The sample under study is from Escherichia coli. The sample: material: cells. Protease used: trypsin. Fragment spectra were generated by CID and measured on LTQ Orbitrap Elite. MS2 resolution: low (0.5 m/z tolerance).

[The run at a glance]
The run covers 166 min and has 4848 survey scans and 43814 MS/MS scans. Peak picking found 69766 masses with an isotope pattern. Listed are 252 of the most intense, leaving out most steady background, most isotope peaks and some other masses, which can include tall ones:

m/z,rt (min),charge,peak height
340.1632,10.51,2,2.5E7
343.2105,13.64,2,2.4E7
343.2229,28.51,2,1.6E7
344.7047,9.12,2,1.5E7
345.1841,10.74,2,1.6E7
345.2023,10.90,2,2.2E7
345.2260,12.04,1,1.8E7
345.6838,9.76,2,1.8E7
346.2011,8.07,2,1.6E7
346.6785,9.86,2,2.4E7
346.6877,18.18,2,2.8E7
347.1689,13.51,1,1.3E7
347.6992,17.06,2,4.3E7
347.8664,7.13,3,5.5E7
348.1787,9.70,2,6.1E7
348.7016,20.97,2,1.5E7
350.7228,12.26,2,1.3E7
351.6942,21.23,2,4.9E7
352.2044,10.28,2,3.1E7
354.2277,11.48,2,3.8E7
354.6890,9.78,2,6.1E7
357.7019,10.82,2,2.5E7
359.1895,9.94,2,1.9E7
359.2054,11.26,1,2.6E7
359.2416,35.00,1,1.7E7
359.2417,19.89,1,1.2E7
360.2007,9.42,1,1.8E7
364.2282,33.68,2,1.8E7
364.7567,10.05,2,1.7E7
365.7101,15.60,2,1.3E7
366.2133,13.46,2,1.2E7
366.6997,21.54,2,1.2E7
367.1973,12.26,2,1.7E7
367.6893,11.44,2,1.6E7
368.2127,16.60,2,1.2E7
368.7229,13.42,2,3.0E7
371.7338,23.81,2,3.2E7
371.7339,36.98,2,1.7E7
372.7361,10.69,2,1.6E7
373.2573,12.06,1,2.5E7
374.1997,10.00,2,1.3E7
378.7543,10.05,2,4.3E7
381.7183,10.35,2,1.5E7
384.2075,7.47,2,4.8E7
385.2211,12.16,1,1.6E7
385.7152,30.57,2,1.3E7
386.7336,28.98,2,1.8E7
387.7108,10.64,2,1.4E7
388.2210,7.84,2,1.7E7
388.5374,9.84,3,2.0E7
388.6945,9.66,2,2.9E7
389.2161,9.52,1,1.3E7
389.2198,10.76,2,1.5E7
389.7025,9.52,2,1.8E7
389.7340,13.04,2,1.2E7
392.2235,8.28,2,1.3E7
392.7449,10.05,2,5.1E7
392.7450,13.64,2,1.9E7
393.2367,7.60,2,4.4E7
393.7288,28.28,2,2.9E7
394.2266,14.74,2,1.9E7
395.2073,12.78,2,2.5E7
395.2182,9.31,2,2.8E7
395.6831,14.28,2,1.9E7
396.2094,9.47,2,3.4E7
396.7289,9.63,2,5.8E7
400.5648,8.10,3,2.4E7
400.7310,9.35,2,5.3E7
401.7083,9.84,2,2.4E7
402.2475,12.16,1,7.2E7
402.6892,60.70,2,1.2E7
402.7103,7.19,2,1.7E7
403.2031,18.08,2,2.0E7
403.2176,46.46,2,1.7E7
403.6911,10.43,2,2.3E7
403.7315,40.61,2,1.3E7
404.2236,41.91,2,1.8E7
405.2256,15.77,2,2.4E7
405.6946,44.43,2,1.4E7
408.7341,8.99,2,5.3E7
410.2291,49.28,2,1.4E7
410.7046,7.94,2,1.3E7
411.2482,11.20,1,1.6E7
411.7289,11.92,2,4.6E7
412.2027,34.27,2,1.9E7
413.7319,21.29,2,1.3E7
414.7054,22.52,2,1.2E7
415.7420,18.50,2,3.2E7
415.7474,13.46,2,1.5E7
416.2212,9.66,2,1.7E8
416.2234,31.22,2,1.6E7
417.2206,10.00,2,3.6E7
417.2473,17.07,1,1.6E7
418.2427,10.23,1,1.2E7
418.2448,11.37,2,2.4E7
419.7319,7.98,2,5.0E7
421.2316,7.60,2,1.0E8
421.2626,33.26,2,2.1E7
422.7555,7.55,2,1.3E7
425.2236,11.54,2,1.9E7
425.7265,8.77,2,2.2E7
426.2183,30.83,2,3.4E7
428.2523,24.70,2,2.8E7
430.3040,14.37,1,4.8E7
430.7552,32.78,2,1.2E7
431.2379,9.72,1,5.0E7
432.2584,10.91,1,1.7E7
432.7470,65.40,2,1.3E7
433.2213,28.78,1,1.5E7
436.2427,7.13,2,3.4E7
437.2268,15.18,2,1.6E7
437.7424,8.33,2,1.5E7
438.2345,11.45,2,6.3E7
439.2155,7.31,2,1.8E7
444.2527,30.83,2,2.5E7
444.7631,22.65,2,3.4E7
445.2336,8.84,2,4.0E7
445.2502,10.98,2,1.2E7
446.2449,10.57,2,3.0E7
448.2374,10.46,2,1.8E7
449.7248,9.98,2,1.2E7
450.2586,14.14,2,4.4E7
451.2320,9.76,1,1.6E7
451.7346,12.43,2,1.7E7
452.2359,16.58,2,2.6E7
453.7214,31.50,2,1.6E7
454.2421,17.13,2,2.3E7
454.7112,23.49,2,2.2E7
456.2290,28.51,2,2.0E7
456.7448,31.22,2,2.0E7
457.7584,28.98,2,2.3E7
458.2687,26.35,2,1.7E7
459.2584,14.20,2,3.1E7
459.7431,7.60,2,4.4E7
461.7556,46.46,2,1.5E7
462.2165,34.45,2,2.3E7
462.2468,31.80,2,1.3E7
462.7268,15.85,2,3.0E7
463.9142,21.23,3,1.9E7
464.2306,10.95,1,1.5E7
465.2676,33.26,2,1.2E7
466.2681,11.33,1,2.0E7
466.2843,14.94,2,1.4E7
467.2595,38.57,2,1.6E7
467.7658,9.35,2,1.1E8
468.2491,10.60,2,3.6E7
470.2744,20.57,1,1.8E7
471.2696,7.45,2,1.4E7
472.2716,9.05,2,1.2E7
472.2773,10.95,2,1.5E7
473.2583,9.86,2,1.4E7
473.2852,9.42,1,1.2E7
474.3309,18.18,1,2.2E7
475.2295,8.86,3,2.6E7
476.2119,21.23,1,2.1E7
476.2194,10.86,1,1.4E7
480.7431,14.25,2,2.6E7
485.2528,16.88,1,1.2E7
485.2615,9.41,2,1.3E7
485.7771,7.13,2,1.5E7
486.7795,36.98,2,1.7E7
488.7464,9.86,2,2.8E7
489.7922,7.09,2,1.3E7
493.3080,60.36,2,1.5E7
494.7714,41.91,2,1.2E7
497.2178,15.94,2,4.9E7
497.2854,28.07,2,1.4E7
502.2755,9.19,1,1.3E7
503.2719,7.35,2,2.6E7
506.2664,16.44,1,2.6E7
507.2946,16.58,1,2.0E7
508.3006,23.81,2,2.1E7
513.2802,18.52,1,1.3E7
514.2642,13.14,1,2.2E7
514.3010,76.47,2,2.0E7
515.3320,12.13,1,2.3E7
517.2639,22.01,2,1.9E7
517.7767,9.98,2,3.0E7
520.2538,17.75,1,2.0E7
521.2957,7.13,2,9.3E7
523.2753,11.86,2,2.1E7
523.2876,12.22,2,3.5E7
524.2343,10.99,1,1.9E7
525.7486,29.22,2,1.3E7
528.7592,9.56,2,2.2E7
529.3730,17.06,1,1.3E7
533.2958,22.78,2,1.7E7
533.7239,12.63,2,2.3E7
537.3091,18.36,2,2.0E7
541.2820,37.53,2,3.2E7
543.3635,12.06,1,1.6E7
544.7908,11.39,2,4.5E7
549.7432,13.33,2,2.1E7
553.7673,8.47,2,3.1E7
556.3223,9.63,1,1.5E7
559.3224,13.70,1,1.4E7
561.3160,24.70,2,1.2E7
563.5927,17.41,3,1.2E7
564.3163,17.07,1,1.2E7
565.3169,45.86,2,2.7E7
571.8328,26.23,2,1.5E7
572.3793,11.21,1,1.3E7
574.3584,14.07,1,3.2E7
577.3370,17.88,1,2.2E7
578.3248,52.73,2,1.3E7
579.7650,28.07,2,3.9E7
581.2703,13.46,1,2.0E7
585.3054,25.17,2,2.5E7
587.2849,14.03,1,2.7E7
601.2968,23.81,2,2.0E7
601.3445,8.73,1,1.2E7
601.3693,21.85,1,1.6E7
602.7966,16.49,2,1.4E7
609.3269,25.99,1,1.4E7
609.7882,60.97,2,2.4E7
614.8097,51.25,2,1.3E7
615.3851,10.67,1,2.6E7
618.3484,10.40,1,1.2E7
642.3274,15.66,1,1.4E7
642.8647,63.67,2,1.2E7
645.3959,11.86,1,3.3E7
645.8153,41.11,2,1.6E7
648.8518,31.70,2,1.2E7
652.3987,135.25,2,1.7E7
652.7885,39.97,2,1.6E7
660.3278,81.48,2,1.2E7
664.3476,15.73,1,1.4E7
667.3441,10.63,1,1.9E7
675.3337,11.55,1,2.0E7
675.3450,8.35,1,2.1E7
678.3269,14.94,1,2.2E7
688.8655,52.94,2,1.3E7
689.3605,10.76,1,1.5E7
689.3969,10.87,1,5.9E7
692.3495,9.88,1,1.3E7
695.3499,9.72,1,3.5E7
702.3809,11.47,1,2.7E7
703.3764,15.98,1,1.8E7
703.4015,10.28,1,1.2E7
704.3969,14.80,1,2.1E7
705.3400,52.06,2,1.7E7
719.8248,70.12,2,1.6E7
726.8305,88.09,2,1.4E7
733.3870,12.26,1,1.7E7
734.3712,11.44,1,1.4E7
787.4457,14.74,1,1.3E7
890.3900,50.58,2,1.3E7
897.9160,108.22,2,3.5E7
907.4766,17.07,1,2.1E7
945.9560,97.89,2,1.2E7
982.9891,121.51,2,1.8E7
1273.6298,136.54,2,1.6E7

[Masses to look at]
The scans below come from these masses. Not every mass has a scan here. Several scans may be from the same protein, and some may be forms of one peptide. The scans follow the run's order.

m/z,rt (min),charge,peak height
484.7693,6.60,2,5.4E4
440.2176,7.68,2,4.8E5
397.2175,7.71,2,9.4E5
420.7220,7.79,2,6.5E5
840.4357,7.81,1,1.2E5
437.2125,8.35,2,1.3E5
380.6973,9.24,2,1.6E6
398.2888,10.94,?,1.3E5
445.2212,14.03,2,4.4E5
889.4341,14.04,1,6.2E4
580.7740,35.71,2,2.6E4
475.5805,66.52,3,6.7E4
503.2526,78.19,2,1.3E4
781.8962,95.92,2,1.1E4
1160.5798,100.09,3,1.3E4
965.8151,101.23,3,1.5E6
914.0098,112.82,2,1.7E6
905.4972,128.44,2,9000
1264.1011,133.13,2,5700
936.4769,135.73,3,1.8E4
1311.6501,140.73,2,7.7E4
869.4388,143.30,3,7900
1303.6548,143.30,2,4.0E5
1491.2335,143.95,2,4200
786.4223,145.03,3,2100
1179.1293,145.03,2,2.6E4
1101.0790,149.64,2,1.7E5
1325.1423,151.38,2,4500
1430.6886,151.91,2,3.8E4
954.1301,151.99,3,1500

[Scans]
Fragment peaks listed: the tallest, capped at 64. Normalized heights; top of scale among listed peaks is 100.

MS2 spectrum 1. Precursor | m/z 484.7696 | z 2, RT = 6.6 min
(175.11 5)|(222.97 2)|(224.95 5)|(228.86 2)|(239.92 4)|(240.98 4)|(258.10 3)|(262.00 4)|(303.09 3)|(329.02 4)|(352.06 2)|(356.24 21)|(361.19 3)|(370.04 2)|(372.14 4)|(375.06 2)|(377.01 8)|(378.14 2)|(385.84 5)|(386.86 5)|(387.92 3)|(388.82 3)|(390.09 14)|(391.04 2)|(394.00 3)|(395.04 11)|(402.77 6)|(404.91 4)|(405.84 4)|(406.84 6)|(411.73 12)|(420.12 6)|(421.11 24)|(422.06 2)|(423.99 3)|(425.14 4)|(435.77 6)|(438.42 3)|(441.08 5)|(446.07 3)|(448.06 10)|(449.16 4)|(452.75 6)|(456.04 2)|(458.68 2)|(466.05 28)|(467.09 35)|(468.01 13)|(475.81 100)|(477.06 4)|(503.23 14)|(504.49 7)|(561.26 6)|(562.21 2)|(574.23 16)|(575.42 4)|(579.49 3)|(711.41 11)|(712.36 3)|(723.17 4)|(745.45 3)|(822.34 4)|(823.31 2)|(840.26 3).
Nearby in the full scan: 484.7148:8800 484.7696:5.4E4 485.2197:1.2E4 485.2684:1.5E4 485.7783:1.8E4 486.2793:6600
Identified fragments:
239.92,b2-H2O
258.10,b2
303.09,y2
356.24,y6++
372.14,y3-H2O
377.01,b3-H2O
390.09,y3
391.04,y3 isotope
395.04,b3
448.06,b4-H2O
466.05,b4
475.81,prec-H2O++
503.23,y4
561.26,b5-H2O
574.23,y5
575.42,y5 isotope
711.41,y6
712.36,y6 isotope
Top hit: EQHAISRK
Estimated probability: 0.99
From: Poly(A) polymerase I (pcnB, P0ABF3)

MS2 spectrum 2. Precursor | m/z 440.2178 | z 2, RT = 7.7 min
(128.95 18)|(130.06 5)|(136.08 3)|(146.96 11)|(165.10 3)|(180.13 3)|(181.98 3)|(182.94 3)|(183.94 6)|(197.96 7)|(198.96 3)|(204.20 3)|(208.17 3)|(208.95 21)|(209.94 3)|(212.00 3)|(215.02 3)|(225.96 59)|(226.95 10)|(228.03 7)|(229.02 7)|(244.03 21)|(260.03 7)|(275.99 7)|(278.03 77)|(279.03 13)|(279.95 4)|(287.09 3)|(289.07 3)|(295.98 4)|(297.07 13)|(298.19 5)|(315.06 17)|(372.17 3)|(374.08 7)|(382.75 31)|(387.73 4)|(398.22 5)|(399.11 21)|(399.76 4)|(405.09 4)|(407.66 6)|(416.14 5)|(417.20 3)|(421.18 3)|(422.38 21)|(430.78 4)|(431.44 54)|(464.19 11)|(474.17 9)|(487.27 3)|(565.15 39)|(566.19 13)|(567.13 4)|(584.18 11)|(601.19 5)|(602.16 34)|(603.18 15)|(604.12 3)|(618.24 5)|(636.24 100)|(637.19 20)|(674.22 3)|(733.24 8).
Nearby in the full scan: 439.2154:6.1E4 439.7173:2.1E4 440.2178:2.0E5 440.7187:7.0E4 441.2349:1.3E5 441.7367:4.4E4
Identified fragments:
128.95,y1-H2O
146.96,y1
225.96,b2-H2O
244.03,b2
260.03,y2-H2O
278.03,y2
287.09,a3
297.07,b3-H2O
315.06,b3
382.75,y7++
399.11,b4-NH3
416.14,b4
431.44,prec-H2O++
464.19,y4
565.15,y5
566.19,y5 isotope
584.18,b6-H2O
602.16,b6
603.18,b6 isotope
618.24,y6-H2O
636.24,y6
637.19,y6 isotope
733.24,b7
Top hit: DKATGEMK
Estimated probability: 0.99
From: Single-stranded DNA-binding protein (ssb, P0AGE2)

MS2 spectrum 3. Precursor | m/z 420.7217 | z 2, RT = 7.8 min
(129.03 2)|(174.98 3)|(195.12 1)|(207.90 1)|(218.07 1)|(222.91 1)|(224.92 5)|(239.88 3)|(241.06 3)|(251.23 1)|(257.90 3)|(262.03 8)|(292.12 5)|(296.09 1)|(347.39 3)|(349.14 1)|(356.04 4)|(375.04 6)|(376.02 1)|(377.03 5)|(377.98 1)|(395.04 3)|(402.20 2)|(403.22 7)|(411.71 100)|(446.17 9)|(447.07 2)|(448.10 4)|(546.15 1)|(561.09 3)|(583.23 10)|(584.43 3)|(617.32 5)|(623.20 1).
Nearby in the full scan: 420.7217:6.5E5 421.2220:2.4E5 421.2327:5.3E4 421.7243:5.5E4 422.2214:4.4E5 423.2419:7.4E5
Relative to scan 1, this peptide measures about 128.10 Da lighter. Recurring here: that scan's b2 and b3. Shifted by that mass: that scan's y2 to 174.98 (y1 here), y3 to 262.03 (y2 here), y4 to 375.04 (y3 here), y5 to 446.17 (y4 here), y6 to 583.23 (y5 here).
Identified fragments:
174.98,y1
239.88,b2-H2O
257.90,b2
262.03,y2
292.12,y5++
356.04,y6++
375.04,y3
376.02,y3 isotope
377.03,b3-H2O
395.04,b3
411.71,prec-H2O++
446.17,y4
447.07,y4 isotope
448.10,b4-H2O
561.09,b5-H2O
583.23,y5
Top hit: EQHAISR
Estimated probability: 0.99
From: Poly(A) polymerase I (pcnB, P0ABF3)

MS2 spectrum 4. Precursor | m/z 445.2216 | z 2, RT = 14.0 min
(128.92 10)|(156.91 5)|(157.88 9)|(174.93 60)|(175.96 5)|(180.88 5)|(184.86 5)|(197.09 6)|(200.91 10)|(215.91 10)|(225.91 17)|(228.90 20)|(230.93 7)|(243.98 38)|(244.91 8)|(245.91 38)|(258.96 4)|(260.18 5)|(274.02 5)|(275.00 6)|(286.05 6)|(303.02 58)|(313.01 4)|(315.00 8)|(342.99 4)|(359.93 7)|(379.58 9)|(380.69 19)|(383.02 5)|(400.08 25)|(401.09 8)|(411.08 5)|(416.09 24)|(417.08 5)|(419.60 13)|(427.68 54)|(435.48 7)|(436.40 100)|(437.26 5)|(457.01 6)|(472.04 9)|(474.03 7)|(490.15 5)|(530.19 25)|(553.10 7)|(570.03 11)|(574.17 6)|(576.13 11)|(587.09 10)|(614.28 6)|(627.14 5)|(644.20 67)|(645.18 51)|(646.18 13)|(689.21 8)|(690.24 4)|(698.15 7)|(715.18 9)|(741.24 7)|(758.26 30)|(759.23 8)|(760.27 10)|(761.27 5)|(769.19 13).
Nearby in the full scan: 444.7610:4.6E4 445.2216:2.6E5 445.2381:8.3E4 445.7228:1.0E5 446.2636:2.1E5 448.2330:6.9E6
Identified fragments:
156.91,y1-H2O
157.88,y1-NH3
174.93,y1
228.90,b2-NH3
245.91,b2
286.05,y2-NH3
303.02,y2
342.99,b3-NH3
359.93,b3
379.58,y6++
416.09,y3
417.08,y3 isotope
436.40,prec-H2O++
457.01,b4-NH3
474.03,b4
530.19,y4
570.03,b5-NH3
587.09,b5
627.14,y5-NH3
644.20,y5
698.15,b6-NH3
715.18,b6
741.24,y6-NH3
758.26,y6
759.23,y6 isotope
Top hit: MNNNLQR
Estimated probability: 0.99
From: Threonylcarbamoyl-AMP synthase (tsaC, P45748)

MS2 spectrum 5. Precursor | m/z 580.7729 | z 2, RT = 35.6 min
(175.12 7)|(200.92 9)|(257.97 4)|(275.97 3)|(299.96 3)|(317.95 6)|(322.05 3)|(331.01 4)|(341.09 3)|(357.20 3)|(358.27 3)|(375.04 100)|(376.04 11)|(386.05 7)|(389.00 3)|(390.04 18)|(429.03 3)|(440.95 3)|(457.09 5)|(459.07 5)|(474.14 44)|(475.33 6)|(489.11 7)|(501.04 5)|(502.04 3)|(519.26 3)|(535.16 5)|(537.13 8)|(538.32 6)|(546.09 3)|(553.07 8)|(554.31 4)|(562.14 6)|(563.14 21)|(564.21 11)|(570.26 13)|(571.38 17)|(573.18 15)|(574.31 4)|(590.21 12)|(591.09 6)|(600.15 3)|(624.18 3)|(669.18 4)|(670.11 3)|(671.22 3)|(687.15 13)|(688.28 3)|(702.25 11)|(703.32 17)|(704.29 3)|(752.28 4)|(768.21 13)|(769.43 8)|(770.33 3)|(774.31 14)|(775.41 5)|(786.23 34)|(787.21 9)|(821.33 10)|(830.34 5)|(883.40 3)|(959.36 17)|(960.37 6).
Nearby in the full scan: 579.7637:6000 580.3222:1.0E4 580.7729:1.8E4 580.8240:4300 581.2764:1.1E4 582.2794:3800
Identified fragments:
175.12,y1
331.01,b4
375.04,y3
376.04,y3 isotope
457.09,y4-NH3
459.07,b5
474.14,y4
475.33,y4 isotope
573.18,y5
574.31,y5 isotope
669.18,b7-H2O
687.15,b7
688.28,b7 isotope
702.25,y6
768.21,b8-H2O
786.23,b8
787.21,b8 isotope
830.34,y7
883.40,b9
Top hit: ADGSQEVVPCR
Estimated probability: 0.99
From: Aconitate hydratase A (acnA, P25516)

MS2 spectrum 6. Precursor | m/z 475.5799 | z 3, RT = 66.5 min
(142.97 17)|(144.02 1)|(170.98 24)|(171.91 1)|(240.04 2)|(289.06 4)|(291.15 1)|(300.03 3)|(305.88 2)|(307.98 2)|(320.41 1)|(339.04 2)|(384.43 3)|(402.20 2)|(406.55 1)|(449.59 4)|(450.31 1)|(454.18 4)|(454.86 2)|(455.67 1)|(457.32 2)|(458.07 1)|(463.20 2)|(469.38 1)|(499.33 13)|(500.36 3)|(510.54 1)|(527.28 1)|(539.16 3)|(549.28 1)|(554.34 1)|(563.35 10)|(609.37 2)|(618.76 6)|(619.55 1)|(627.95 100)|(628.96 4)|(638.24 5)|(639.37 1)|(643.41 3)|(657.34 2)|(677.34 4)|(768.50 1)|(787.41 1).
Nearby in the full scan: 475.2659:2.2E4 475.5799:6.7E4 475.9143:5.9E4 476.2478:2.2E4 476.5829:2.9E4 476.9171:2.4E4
Identified fragments:
142.97,a2
170.98,b2
300.03,b3
449.59,y7++
499.33,y8++ or a5
563.35,y9++ or y4-H2O
627.95,y10++
677.34,y11++
Top hit: AVEQVSTEMFRK
Estimated probability: 0.99
From: Aconitate hydratase A (acnA, P25516)

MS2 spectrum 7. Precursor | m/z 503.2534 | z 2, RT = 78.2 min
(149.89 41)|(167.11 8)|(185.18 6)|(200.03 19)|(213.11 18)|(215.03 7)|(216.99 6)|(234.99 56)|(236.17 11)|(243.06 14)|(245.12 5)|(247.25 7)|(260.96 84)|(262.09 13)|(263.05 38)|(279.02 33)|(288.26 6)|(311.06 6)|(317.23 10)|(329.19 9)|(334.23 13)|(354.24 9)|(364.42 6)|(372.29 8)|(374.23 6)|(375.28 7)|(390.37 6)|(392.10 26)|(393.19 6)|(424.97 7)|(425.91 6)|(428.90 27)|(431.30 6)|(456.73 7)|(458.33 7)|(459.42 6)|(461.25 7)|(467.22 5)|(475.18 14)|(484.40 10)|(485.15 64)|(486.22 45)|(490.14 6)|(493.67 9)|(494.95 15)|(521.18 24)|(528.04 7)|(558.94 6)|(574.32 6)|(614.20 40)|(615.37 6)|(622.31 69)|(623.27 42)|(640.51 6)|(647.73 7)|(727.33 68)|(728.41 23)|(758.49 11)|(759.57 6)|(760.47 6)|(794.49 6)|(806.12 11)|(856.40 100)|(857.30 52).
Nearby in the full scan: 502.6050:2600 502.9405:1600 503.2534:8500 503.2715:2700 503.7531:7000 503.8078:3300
Identified fragments:
149.89,y1
200.03,b2
243.06,b5++
260.96,y2-H2O
279.02,y2
392.10,y3
393.19,y3 isotope
467.22,b5-H2O
485.15,b5
521.18,y4
614.20,b6
615.37,b6 isotope
727.33,b7
728.41,b7 isotope
856.40,b8
857.30,b8 isotope
Top hit: AKGDIEIEM
Estimated probability: 0.99
From: Uncharacterized ferredoxin-like protein YfaE (yfaE, P0ABW3)

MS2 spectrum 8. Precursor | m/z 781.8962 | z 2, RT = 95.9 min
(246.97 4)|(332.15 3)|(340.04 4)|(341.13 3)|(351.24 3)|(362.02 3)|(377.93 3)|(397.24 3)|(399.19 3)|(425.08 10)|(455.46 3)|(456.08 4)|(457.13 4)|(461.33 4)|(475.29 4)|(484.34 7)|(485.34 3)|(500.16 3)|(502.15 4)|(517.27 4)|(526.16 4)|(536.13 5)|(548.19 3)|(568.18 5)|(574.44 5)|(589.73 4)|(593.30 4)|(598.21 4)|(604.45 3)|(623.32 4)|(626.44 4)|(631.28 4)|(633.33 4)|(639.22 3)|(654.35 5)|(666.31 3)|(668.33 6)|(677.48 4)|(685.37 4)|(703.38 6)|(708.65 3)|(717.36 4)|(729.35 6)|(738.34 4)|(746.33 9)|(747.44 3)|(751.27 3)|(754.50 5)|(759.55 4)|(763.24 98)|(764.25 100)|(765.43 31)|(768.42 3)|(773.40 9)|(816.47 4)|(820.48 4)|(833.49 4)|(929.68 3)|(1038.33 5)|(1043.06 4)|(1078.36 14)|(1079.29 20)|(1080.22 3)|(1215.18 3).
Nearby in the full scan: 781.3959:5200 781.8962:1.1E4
Identified fragments: no ion series assigned
Top hit: unknown

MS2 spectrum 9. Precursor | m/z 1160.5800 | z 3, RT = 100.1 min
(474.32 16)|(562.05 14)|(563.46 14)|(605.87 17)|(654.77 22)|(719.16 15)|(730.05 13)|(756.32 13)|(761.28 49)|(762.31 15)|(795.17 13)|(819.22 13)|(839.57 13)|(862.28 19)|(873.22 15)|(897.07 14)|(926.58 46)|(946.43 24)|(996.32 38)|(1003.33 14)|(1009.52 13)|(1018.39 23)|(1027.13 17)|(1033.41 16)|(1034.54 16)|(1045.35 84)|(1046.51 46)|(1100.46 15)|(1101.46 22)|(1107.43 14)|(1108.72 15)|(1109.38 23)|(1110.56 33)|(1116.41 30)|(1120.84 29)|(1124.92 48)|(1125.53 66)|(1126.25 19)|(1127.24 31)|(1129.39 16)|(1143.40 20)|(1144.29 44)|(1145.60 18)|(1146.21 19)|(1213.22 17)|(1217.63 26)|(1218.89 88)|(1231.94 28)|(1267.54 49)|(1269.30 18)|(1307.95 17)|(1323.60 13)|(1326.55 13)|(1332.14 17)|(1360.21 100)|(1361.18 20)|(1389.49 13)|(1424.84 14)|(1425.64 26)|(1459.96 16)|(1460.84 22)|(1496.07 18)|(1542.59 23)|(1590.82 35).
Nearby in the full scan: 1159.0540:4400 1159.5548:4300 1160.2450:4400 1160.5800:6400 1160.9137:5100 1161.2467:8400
Identified fragments:
474.32,y4
761.28,b7
762.31,b7 isotope
946.43,b9
996.32,y9
1045.35,b10
1046.51,b10 isotope
1109.38,y10
1124.92,y21++
1127.24,b22-H2O++
1144.29,b11
1217.63,y23++
1267.54,y24++
1360.21,y26++
1459.96,y28++
Top hit: AC[+57.0215]EEAAEGQVVSPVNFNSPGQVVIAGHKEAVER selected as M+1
Estimated probability: 0.35
Other possibilities: AC[+57.0215]EEAAEGQVVSPVNFNSPGQ[+0.9840]VVIAGHKEAVER, probability 0.20; AC[+57.0215]EEAAEGQVVSPVN[+0.9840]FNSPGQVVIAGHKEAVER, probability 0.15; AC[+57.0215]EEAAEGQVVSPVNFN[+0.9840]SPGQVVIAGHKEAVER, probability 0.10
From: Malonyl CoA-acyl carrier protein transacylase (fabD, P0AAI9), if the peptide is right

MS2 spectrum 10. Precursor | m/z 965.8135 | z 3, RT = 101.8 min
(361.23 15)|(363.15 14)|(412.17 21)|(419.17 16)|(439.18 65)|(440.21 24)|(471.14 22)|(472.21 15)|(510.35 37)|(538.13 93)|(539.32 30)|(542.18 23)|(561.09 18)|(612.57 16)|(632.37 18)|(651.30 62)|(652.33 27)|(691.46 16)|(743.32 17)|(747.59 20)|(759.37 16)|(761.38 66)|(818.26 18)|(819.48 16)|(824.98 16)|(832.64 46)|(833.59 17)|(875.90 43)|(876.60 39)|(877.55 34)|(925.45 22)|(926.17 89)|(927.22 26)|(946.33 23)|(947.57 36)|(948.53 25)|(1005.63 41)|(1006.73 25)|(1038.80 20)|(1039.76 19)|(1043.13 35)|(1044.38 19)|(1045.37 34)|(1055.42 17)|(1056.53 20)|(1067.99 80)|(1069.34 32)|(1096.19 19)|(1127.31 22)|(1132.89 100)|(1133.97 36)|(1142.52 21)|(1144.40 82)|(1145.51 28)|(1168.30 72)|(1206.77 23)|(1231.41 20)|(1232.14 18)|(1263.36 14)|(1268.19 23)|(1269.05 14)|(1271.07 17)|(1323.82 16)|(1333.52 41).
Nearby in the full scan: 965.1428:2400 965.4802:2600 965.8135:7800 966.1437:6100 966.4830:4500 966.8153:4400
Identified fragments:
361.23,b3
412.17,y4
561.09,b5
632.37,b6
743.32,b7-H2O
761.38,b7
818.26,b8
832.64,y16++
875.90,y17++
925.45,y18++
946.33,b9
1005.63,y10
1006.73,y10 isotope
1045.37,b10
1067.99,y21++
1144.40,b11
1145.51,b11 isotope
1206.77,y12
1231.41,b12
Top hit: AC[+57.0215]EEAAEGQVVSPVNFNSPGQVVIAGHK selected as M+1
Estimated probability: 0.40
Other possibilities: AC[+57.0215]EEAAEGQVVSPVN[+0.9840]FNSPGQVVIAGHK, probability 0.35; AC[+57.0215]EEAAEGQVVSPVNFN[+0.9840]SPGQVVIAGHK, probability 0.10
From: Malonyl CoA-acyl carrier protein transacylase (fabD, P0AAI9)

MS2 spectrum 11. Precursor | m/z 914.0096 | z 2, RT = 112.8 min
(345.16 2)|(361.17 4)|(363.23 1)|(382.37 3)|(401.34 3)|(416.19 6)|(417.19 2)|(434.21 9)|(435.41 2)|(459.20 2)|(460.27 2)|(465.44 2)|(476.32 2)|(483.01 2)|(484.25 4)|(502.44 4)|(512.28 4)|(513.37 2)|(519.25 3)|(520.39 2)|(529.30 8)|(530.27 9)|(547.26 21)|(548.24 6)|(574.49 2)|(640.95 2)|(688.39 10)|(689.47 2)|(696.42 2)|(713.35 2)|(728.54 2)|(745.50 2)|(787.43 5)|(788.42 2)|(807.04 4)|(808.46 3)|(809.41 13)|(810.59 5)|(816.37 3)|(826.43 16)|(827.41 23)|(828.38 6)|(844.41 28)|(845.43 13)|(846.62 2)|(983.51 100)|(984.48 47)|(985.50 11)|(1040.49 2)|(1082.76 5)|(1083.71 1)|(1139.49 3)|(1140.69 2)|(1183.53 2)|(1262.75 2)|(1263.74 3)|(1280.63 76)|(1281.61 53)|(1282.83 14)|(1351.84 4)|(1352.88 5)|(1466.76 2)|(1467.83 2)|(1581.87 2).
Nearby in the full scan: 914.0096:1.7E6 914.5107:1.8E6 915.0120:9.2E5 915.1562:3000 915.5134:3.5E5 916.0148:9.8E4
Identified fragments:
361.17,y3
459.20,b4-NH3
519.25,a5
529.30,b5-H2O
530.27,b5-NH3
547.26,b5
548.24,b5 isotope
688.39,y6
689.47,y6 isotope
787.43,y7
788.42,y7 isotope
807.04,y15++
816.37,a8
826.43,b8-H2O
827.41,b8-NH3
828.38,b8-NH3 isotope
844.41,b8
845.43,b8 isotope
983.51,y9
984.48,y9 isotope
1040.49,b10
1139.49,b11
1183.53,y11
1263.74,y12-NH3
1280.63,y12
1281.61,y12 isotope
1351.84,y13
1466.76,b14
1467.83,b14 isotope
Top hit: ITFNAPTVPVVNNVDVK
Estimated probability: 0.99
From: Malonyl CoA-acyl carrier protein transacylase (fabD, P0AAI9)

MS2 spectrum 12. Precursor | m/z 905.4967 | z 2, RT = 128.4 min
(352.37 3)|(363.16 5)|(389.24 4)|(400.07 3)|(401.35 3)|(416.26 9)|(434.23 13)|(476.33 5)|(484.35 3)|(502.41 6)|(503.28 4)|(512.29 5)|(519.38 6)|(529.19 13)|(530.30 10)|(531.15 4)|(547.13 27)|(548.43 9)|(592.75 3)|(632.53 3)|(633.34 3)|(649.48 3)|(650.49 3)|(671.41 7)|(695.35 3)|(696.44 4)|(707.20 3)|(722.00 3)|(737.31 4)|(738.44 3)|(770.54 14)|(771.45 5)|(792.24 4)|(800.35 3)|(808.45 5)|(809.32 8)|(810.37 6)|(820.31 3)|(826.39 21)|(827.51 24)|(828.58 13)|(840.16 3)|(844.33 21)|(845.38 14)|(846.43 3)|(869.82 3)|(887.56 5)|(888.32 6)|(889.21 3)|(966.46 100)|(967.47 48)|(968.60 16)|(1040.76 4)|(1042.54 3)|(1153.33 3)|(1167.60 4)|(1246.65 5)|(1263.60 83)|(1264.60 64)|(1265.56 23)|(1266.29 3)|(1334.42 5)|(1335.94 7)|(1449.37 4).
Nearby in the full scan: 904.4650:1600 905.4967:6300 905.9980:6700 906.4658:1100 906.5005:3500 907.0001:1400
Identified fragments:
476.33,b4
529.19,b5-H2O
547.13,b5
632.53,y12++
671.41,y6
770.54,y7
771.45,y7 isotope
826.39,b8-H2O
827.51,b8-NH3
828.58,b8-NH3 isotope
844.33,b8
845.38,b8 isotope
966.46,y9
967.47,y9 isotope
1246.65,y12-NH3
1263.60,y12
1264.60,y12 isotope
Top hit: ITFNAPTVPVVNN[-17.0265]VDVK
Estimated probability: 0.20
Other possibilities: ITFNAPTVPVVN[-17.0265]NVDVK, probability 0.20
From: Malonyl CoA-acyl carrier protein transacylase (fabD, P0AAI9), if the peptide is right

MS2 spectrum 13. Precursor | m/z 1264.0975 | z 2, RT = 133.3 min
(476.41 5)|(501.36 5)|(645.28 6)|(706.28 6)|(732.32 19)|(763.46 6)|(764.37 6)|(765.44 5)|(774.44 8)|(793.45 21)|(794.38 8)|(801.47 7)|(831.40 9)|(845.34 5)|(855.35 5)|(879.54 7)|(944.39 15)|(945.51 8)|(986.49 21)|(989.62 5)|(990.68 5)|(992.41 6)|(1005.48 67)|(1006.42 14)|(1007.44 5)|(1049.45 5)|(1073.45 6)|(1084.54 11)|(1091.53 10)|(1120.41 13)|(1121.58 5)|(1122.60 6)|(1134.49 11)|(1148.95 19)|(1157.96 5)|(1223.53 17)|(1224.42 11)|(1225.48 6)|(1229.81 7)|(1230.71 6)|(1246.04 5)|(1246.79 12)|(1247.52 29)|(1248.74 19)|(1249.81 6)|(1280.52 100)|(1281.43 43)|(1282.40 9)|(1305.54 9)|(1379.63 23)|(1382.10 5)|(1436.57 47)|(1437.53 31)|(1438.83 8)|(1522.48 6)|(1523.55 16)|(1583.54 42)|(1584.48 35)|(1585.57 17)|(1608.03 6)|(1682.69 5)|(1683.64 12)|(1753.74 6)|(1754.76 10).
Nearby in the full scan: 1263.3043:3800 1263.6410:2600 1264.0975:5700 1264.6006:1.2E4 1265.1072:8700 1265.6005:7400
Identified fragments:
476.41,y4
645.28,b6
706.28,y6
774.44,b7
793.45,y7
794.38,y7 isotope
845.34,b8
944.39,b9
945.51,b9 isotope
992.41,y19++
1005.48,y9
1006.42,y9 isotope
1073.45,b10-H2O
1091.53,b10
1120.41,y10
1121.58,y10 isotope
1122.60,y21++
1157.96,y22++
1223.53,y11
1224.42,y11 isotope
1229.81,b12-H2O
1230.71,b12-H2O isotope
1247.52,b12
1280.52,y12
1281.43,y12 isotope
1379.63,y13
1436.57,y14
1437.53,y14 isotope
1583.54,y15
1584.48,y15 isotope
1682.69,y16
1753.74,y17
Top hit: VIAYPTEAVFGVGCDPDSETAVMR
Estimated probability: 0.99
From: Threonylcarbamoyl-AMP synthase (tsaC, P45748)

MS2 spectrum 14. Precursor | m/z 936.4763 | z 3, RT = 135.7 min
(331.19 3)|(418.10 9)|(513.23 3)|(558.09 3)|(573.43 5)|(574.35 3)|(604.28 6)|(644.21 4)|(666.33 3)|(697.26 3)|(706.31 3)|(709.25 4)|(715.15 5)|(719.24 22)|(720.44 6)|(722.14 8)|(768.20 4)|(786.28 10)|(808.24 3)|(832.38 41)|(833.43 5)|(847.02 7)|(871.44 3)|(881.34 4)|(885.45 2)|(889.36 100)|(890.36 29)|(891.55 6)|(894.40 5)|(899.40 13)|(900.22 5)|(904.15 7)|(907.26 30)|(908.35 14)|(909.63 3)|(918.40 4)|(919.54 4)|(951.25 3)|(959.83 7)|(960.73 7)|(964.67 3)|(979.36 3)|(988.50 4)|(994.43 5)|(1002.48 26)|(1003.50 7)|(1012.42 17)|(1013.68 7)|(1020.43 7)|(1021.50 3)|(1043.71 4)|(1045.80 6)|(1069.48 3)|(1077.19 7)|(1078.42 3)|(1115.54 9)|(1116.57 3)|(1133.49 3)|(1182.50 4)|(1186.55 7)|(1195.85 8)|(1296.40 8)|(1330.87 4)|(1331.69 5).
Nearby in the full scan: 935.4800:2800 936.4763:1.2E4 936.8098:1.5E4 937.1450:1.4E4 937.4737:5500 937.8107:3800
Identified fragments:
331.19,y3
418.10,y4
604.28,y6
709.25,a6
719.24,y7
808.24,b7
832.38,y8
833.43,y8 isotope
871.44,y9-H2O
889.36,y9
907.26,b8
908.35,b8 isotope
959.83,b19++
988.50,b20++
1002.48,y10
1003.50,y10 isotope
1115.54,y11
1116.57,y11 isotope
1133.49,b10
1186.55,y12
Top hit: GKFM[+15.9949]QEAVPEGTGAMAAIIGLDDASIAK
Estimated probability: 0.90
From: Malonyl CoA-acyl carrier protein transacylase (fabD, P0AAI9)

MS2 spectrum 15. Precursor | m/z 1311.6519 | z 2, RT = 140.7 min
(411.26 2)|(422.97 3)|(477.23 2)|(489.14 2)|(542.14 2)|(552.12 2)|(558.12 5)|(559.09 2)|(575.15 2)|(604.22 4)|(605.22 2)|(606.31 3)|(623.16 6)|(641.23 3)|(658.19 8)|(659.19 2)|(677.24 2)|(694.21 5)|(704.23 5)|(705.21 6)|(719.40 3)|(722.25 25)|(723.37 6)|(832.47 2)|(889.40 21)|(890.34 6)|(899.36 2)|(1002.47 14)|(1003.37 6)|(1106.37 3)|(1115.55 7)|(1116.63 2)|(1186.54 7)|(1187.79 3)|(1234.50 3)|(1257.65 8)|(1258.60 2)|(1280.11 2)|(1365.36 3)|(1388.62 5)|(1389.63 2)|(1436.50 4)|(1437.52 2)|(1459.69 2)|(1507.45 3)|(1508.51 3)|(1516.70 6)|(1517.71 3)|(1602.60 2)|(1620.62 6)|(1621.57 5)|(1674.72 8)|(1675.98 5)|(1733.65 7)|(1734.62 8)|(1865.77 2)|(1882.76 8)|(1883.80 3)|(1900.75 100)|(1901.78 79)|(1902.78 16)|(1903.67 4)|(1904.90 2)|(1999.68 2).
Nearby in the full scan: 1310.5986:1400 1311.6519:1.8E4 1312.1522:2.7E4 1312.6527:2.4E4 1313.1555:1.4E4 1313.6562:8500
Relative to scan 14, the neutral mass is about 185.12 Da lighter. Shared peaks include scan 14's y6, y7, y9, y10, y11 and y12. Shifted by that mass: that scan's b7 to 623.16 (b5 here), b8 to 722.25 (b6 here).
Identified fragments:
422.97,b3
489.14,y5
552.12,b4
604.22,y6
623.16,b5
694.21,a6
704.23,b6-H2O
705.21,b6-NH3
719.40,y7
722.25,b6
723.37,b6 isotope
889.40,y9
890.34,y9 isotope
1002.47,y10
1003.37,y10 isotope
1106.37,b10
1115.55,y11
1116.63,y11 isotope
1186.54,y12
1234.50,b12
1257.65,y13
1258.60,y13 isotope
1365.36,b13
1388.62,y14
1389.63,y14 isotope
1436.50,b14
1437.52,b14 isotope
1459.69,y15
1507.45,b15
1508.51,b15 isotope
1516.70,y16
1517.71,y16 isotope
1602.60,b16-H2O
1620.62,b16
1621.57,b16 isotope
1674.72,y18
1733.65,b17
1734.62,b17 isotope
1900.75,y20
1901.78,y20 isotope
Top hit: FM[+15.9949]QEAVPEGTGAMAAIIGLDDASIAK
Estimated probability: 0.99
From: Malonyl CoA-acyl carrier protein transacylase (fabD, P0AAI9)

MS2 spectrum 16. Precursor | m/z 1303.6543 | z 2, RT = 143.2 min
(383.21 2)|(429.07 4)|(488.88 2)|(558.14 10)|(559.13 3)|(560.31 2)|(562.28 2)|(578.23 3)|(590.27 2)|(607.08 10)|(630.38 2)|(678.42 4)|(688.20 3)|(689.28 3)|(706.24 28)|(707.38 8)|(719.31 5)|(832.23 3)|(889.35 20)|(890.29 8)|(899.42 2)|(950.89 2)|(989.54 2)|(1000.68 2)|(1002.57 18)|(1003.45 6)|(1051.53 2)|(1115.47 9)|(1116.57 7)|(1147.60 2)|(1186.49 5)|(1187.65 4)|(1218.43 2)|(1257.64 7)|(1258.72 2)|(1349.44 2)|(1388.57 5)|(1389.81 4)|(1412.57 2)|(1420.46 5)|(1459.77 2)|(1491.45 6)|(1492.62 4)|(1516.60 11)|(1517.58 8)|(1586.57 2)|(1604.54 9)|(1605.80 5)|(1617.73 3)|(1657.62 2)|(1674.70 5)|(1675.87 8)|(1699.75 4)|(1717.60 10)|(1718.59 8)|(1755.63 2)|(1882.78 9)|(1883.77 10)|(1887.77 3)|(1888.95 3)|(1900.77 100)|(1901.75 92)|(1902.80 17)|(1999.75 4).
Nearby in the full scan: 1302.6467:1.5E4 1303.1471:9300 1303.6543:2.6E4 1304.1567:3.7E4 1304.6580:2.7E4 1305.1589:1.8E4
Relative to scan 15, this peptide measures about 16.00 Da lighter. Shared peaks include that scan's y10, y11, y12, y13, y14, y16, y18 and y20. Shifted by that mass: scan 15's b5 to 607.08, b6 to 706.24, b12 to 1218.43, b13 to 1349.44, b14 to 1420.46.
Identified fragments:
607.08,b5
688.20,b6-H2O
706.24,b6
707.38,b6 isotope
719.31,y7
832.23,y8
889.35,y9
890.29,y9 isotope
950.89,y20++
1002.57,y10
1003.45,y10 isotope
1115.47,y11
1116.57,y11 isotope
1186.49,y12
1187.65,y12 isotope
1218.43,b12
1257.64,y13
1258.72,y13 isotope
1349.44,b13
1388.57,y14
1420.46,b14
1491.45,b15
1492.62,b15 isotope
1516.60,y16
1517.58,y16 isotope
1586.57,b16-H2O
1604.54,b16
1617.73,y17
1674.70,y18
1699.75,b17-H2O
1717.60,b17
1718.59,b17 isotope
1882.78,y20-H2O
1887.77,b19
1888.95,b19 isotope
1900.77,y20
1901.75,y20 isotope
1999.75,y21
Top hit: FMQEAVPEGTGAMAAIIGLDDASIAK
Estimated probability: 0.99
From: Malonyl CoA-acyl carrier protein transacylase (fabD, P0AAI9)

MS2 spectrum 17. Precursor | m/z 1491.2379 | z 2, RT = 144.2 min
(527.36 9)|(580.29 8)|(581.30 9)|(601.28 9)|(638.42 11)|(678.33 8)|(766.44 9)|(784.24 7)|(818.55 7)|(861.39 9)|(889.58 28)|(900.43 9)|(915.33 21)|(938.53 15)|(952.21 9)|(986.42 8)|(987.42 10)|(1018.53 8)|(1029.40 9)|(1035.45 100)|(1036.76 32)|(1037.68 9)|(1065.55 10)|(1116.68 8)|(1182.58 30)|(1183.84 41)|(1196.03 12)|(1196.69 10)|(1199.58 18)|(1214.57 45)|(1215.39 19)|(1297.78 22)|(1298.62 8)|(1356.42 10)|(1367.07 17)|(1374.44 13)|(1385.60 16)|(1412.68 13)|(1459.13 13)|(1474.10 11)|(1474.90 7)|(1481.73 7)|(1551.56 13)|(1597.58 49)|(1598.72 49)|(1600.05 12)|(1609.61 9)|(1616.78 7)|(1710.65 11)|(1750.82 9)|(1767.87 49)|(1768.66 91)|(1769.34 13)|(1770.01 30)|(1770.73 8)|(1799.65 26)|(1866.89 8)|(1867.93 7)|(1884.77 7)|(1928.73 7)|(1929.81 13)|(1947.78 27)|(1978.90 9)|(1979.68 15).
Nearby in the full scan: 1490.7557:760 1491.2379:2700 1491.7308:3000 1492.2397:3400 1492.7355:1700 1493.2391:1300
Identified fragments:
527.36,y5
580.29,b6-H2O
581.30,b6-NH3
638.42,y6-H2O
766.44,b7-H2O
784.24,b7
915.33,b8
938.53,y9
1018.53,y10-NH3
1035.45,y10
1182.58,y11
1183.84,y22-H2O++
1196.69,b11-H2O
1214.57,b11
1215.39,b11 isotope
1297.78,y12
1298.62,y12 isotope
1412.68,y13
1481.73,b14-NH3
1551.56,b15-H2O
1597.58,y15
1598.72,y15 isotope
1710.65,y16
1750.82,y17-NH3
1767.87,y17
1799.65,b17
1866.89,y18
1867.93,y18 isotope
1928.73,b18-H2O
1929.81,b18-NH3
Top hit: EGQPGEWMSLVGLNADDFPPANEPVIAK
Estimated probability: 0.90
From: 8-oxo-dGTP diphosphatase (mutT, P08337)

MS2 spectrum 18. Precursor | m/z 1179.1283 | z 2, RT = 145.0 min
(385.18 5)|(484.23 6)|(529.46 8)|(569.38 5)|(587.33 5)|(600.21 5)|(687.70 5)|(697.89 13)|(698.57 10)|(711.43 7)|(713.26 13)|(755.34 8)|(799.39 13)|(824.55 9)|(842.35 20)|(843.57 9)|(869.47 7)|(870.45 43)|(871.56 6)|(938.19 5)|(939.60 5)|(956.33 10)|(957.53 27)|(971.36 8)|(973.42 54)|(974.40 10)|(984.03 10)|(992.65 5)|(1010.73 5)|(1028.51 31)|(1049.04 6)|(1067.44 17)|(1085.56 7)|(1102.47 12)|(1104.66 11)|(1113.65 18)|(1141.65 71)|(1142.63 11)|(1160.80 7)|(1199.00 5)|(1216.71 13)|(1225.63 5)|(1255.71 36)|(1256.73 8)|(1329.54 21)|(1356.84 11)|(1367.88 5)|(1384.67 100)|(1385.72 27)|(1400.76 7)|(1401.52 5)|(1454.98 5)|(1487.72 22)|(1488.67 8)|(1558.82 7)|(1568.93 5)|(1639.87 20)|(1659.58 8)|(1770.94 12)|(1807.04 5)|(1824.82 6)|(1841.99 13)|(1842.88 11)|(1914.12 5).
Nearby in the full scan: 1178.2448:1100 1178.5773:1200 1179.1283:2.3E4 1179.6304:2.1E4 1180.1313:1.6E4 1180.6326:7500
Identified fragments:
484.23,b4
569.38,y6-H2O
587.33,y6
698.57,b6
799.39,b7
842.35,a8
870.45,b8
871.56,b8 isotope
939.60,b9-H2O
957.53,b9
973.42,y10
974.40,y10 isotope
992.65,b20++
1010.73,b10-H2O
1028.51,b10
1049.04,b21++
1102.47,y11
1113.65,b22++ or a11
1141.65,b11
1142.63,b11 isotope
1216.71,y12
1255.71,b12
1256.73,b12 isotope
1329.54,y13
1367.88,b13-NH3
1384.67,b13
1385.72,b13 isotope
1400.76,y14
1487.72,y15
1488.67,y15 isotope
1558.82,y16
1568.93,b15
1639.87,b16
1770.94,b17
1824.82,b18-NH3
1841.99,b18
1842.88,b18 isotope
Top hit: RIVDTLTASALNEPSAMAAALEL
Estimated probability: 0.99
From: Malonyl CoA-acyl carrier protein transacylase (fabD, P0AAI9)

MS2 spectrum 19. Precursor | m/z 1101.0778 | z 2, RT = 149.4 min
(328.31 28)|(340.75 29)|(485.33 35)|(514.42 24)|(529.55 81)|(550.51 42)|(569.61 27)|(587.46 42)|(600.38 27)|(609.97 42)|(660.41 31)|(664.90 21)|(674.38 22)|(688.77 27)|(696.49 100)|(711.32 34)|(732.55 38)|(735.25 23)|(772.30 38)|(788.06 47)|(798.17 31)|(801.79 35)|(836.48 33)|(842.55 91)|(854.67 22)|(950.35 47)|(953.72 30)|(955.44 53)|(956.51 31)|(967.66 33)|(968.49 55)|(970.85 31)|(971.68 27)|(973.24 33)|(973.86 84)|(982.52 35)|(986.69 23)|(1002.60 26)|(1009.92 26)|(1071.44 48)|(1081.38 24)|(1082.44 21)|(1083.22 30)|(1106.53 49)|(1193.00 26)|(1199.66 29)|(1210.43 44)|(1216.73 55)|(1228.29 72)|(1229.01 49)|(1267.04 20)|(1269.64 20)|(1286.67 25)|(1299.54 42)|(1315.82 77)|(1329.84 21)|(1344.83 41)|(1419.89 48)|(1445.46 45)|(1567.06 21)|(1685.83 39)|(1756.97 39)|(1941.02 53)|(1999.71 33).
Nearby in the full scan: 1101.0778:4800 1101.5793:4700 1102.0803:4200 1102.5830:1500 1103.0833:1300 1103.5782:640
Compared with scan 18, the neutral mass is about 156.10 Da lighter. Shared peaks include that scan's y6, y10, y12 and y13. Shifted by that mass: that scan's b4 to 328.31 (b3 here), b18 to 1685.83 (b17 here).
Identified fragments:
328.31,b3
514.42,a5
587.46,y6
696.49,b7-H2O
854.67,b9-H2O
967.66,b10-H2O
973.86,y10
1199.66,y12-NH3
1216.73,y12
1329.84,y13
1685.83,b17
1756.97,b18
1941.02,b20
Top hit: IVDTLTASALNEPSAMAAALEL
Estimated probability: 0.90
From: Malonyl CoA-acyl carrier protein transacylase (fabD, P0AAI9)

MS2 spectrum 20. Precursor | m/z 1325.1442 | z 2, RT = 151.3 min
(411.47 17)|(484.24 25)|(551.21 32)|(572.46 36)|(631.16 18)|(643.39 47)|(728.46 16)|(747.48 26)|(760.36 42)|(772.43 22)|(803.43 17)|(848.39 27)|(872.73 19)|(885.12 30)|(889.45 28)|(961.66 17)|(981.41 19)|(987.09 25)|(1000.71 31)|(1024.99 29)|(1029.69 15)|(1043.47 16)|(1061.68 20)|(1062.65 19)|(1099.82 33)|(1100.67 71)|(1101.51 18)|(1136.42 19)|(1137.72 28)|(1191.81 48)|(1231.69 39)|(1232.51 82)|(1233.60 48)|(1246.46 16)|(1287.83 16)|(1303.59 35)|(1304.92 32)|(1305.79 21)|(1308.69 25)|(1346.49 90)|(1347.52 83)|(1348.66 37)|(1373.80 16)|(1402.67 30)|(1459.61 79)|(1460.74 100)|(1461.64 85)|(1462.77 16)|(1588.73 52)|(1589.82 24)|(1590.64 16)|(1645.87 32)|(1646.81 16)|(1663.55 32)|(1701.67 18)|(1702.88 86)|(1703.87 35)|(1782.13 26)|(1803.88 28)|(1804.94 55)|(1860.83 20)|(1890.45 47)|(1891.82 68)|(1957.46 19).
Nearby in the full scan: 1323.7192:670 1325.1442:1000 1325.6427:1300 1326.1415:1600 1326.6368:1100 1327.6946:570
Identified fragments:
484.24,a5
572.46,y6
631.16,a6
643.39,y7
760.36,b7
772.43,y8
987.09,y19-H2O++
1043.47,b10-H2O
1061.68,b10
1100.67,y11
1101.51,y11 isotope
1231.69,y12
1287.83,y24-H2O++
1303.59,b12
1346.49,y13
1347.52,y13 isotope
1459.61,y14
1588.73,y15
1589.82,y15 isotope
1663.55,b15
1701.67,y16
1860.83,b17-NH3
Top hit: GDEPIFTSTLELDMNDVEASLAGPK
Estimated probability: 0.90
From: Aconitate hydratase A (acnA, P25516)

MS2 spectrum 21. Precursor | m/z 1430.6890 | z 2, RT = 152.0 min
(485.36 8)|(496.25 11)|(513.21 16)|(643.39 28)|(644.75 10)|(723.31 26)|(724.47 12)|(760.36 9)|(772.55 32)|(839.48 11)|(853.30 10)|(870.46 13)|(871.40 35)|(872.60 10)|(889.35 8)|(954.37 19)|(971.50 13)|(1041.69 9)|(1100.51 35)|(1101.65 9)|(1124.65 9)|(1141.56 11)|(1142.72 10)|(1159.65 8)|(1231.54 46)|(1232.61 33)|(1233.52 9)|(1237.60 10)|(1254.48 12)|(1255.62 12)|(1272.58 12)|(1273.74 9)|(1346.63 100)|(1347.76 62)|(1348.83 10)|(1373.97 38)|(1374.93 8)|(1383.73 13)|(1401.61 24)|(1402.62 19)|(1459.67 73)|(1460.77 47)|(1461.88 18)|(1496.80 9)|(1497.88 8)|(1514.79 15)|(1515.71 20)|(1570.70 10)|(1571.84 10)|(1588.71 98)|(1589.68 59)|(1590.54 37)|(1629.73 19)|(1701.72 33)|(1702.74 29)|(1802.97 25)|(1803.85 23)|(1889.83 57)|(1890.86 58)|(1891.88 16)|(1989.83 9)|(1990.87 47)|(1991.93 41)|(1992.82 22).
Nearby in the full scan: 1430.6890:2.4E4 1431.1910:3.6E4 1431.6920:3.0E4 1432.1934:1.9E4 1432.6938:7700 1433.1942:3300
Against scan 20, this peptide measures about 211.09 Da heavier. Shared peaks include scan 20's y7, y8, y11, y12, y13, y14, y15 and y16. Shifted by that mass: that scan's b7 to 971.50 (b9 here), b10 to 1272.58 (b12 here), b12 to 1514.79 (b14 here).
Identified fragments:
485.36,y5
496.25,b5-NH3
513.21,b5
643.39,y7
723.31,b7
724.47,b7 isotope
772.55,y8
853.30,b8-NH3
870.46,b8
871.40,y9
954.37,b9-NH3
971.50,b9
1100.51,y11
1101.65,y11 isotope
1141.56,b11-H2O
1159.65,b11
1231.54,y12
1232.61,y12 isotope
1254.48,b12-H2O
1272.58,b12
1273.74,b12 isotope
1346.63,y13
1347.76,y13 isotope
1373.97,y26++
1401.61,b13
1402.62,b13 isotope
1459.67,y14
1460.77,y14 isotope
1514.79,b14
1570.70,y15-H2O
1571.84,y15-H2O isotope
1588.71,y15
1589.68,y15 isotope
1629.73,b15
1701.72,y16
1702.74,y16 isotope
1802.97,y17
1803.85,y17 isotope
1889.83,y18
1890.86,y18 isotope
1989.83,b18
1990.87,y19
1991.93,y19 isotope
Top hit: NPGDEPIFTSTLELDMNDVEASLAGPK
Estimated probability: 0.99
From: Aconitate hydratase A (acnA, P25516)

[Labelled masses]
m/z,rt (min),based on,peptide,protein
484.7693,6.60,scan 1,EQHAISRK,pcnB
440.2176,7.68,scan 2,DKATGEMK,ssb
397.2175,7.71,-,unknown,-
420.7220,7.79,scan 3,EQHAISR,pcnB
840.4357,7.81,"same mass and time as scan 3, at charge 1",EQHAISR,pcnB
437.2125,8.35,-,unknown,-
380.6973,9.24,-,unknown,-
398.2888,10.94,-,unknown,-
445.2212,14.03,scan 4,MNNNLQR,tsaC
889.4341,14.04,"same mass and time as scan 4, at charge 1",MNNNLQR,tsaC
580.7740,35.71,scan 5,ADGSQEVVPCR,acnA
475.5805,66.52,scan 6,AVEQVSTEMFRK,acnA
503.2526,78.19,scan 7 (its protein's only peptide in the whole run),AKGDIEIEM,yfaE (rests on one peptide)
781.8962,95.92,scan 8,unknown,-
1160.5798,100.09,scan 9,AC[+57.0215]EEAAEGQVVSPVNFNSPGQVVIAGHKEAVER selected as M+1 (only a guess),"fabD, if the peptide is right"
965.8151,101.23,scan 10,AC[+57.0215]EEAAEGQVVSPVNFNSPGQVVIAGHK selected as M+1 (modification uncertain),fabD
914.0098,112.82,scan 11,ITFNAPTVPVVNNVDVK,fabD
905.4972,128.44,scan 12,ITFNAPTVPVVNN[-17.0265]VDVK (only a guess),"fabD, if the peptide is right"
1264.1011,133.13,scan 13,VIAYPTEAVFGVGCDPDSETAVMR,tsaC
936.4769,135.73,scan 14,GKFM[+15.9949]QEAVPEGTGAMAAIIGLDDASIAK,fabD
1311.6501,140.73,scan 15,FM[+15.9949]QEAVPEGTGAMAAIIGLDDASIAK,fabD
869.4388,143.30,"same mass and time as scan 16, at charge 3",FMQEAVPEGTGAMAAIIGLDDASIAK,fabD
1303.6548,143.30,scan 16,FMQEAVPEGTGAMAAIIGLDDASIAK,fabD
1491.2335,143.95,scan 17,EGQPGEWMSLVGLNADDFPPANEPVIAK,mutT
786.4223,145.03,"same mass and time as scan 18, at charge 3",RIVDTLTASALNEPSAMAAALEL,fabD
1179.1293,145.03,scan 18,RIVDTLTASALNEPSAMAAALEL,fabD
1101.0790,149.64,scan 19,IVDTLTASALNEPSAMAAALEL,fabD
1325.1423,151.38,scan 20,GDEPIFTSTLELDMNDVEASLAGPK,acnA
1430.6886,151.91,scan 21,NPGDEPIFTSTLELDMNDVEASLAGPK,acnA
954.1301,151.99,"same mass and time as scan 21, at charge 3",NPGDEPIFTSTLELDMNDVEASLAGPK,acnA

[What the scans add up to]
- Scans 1 and 3: 2 peptides of Poly(A) polymerase I (pcnB, P0ABF3). These scans cover residues 35-42 of its 465 residues.
- Scans 4 and 13: 2 peptides of Threonylcarbamoyl-AMP synthase (tsaC, P45748). These scans cover residues 1-7 and 22-45 of its 190 residues.
- Scans 5, 6, 20 and 21: 4 peptides of Aconitate hydratase A (acnA, P25516). These scans cover residues 352-378, 597-608 and 854-864 of its 891 residues.
- Scans 10, 11, 14, 15, 16, 18 and 19: 6 peptides of Malonyl CoA-acyl carrier protein transacylase (fabD, P0AAI9). These scans cover residues 118-173, 219-235 and 287-309 of its 309 residues. Scans 9 and 12 may belong here too.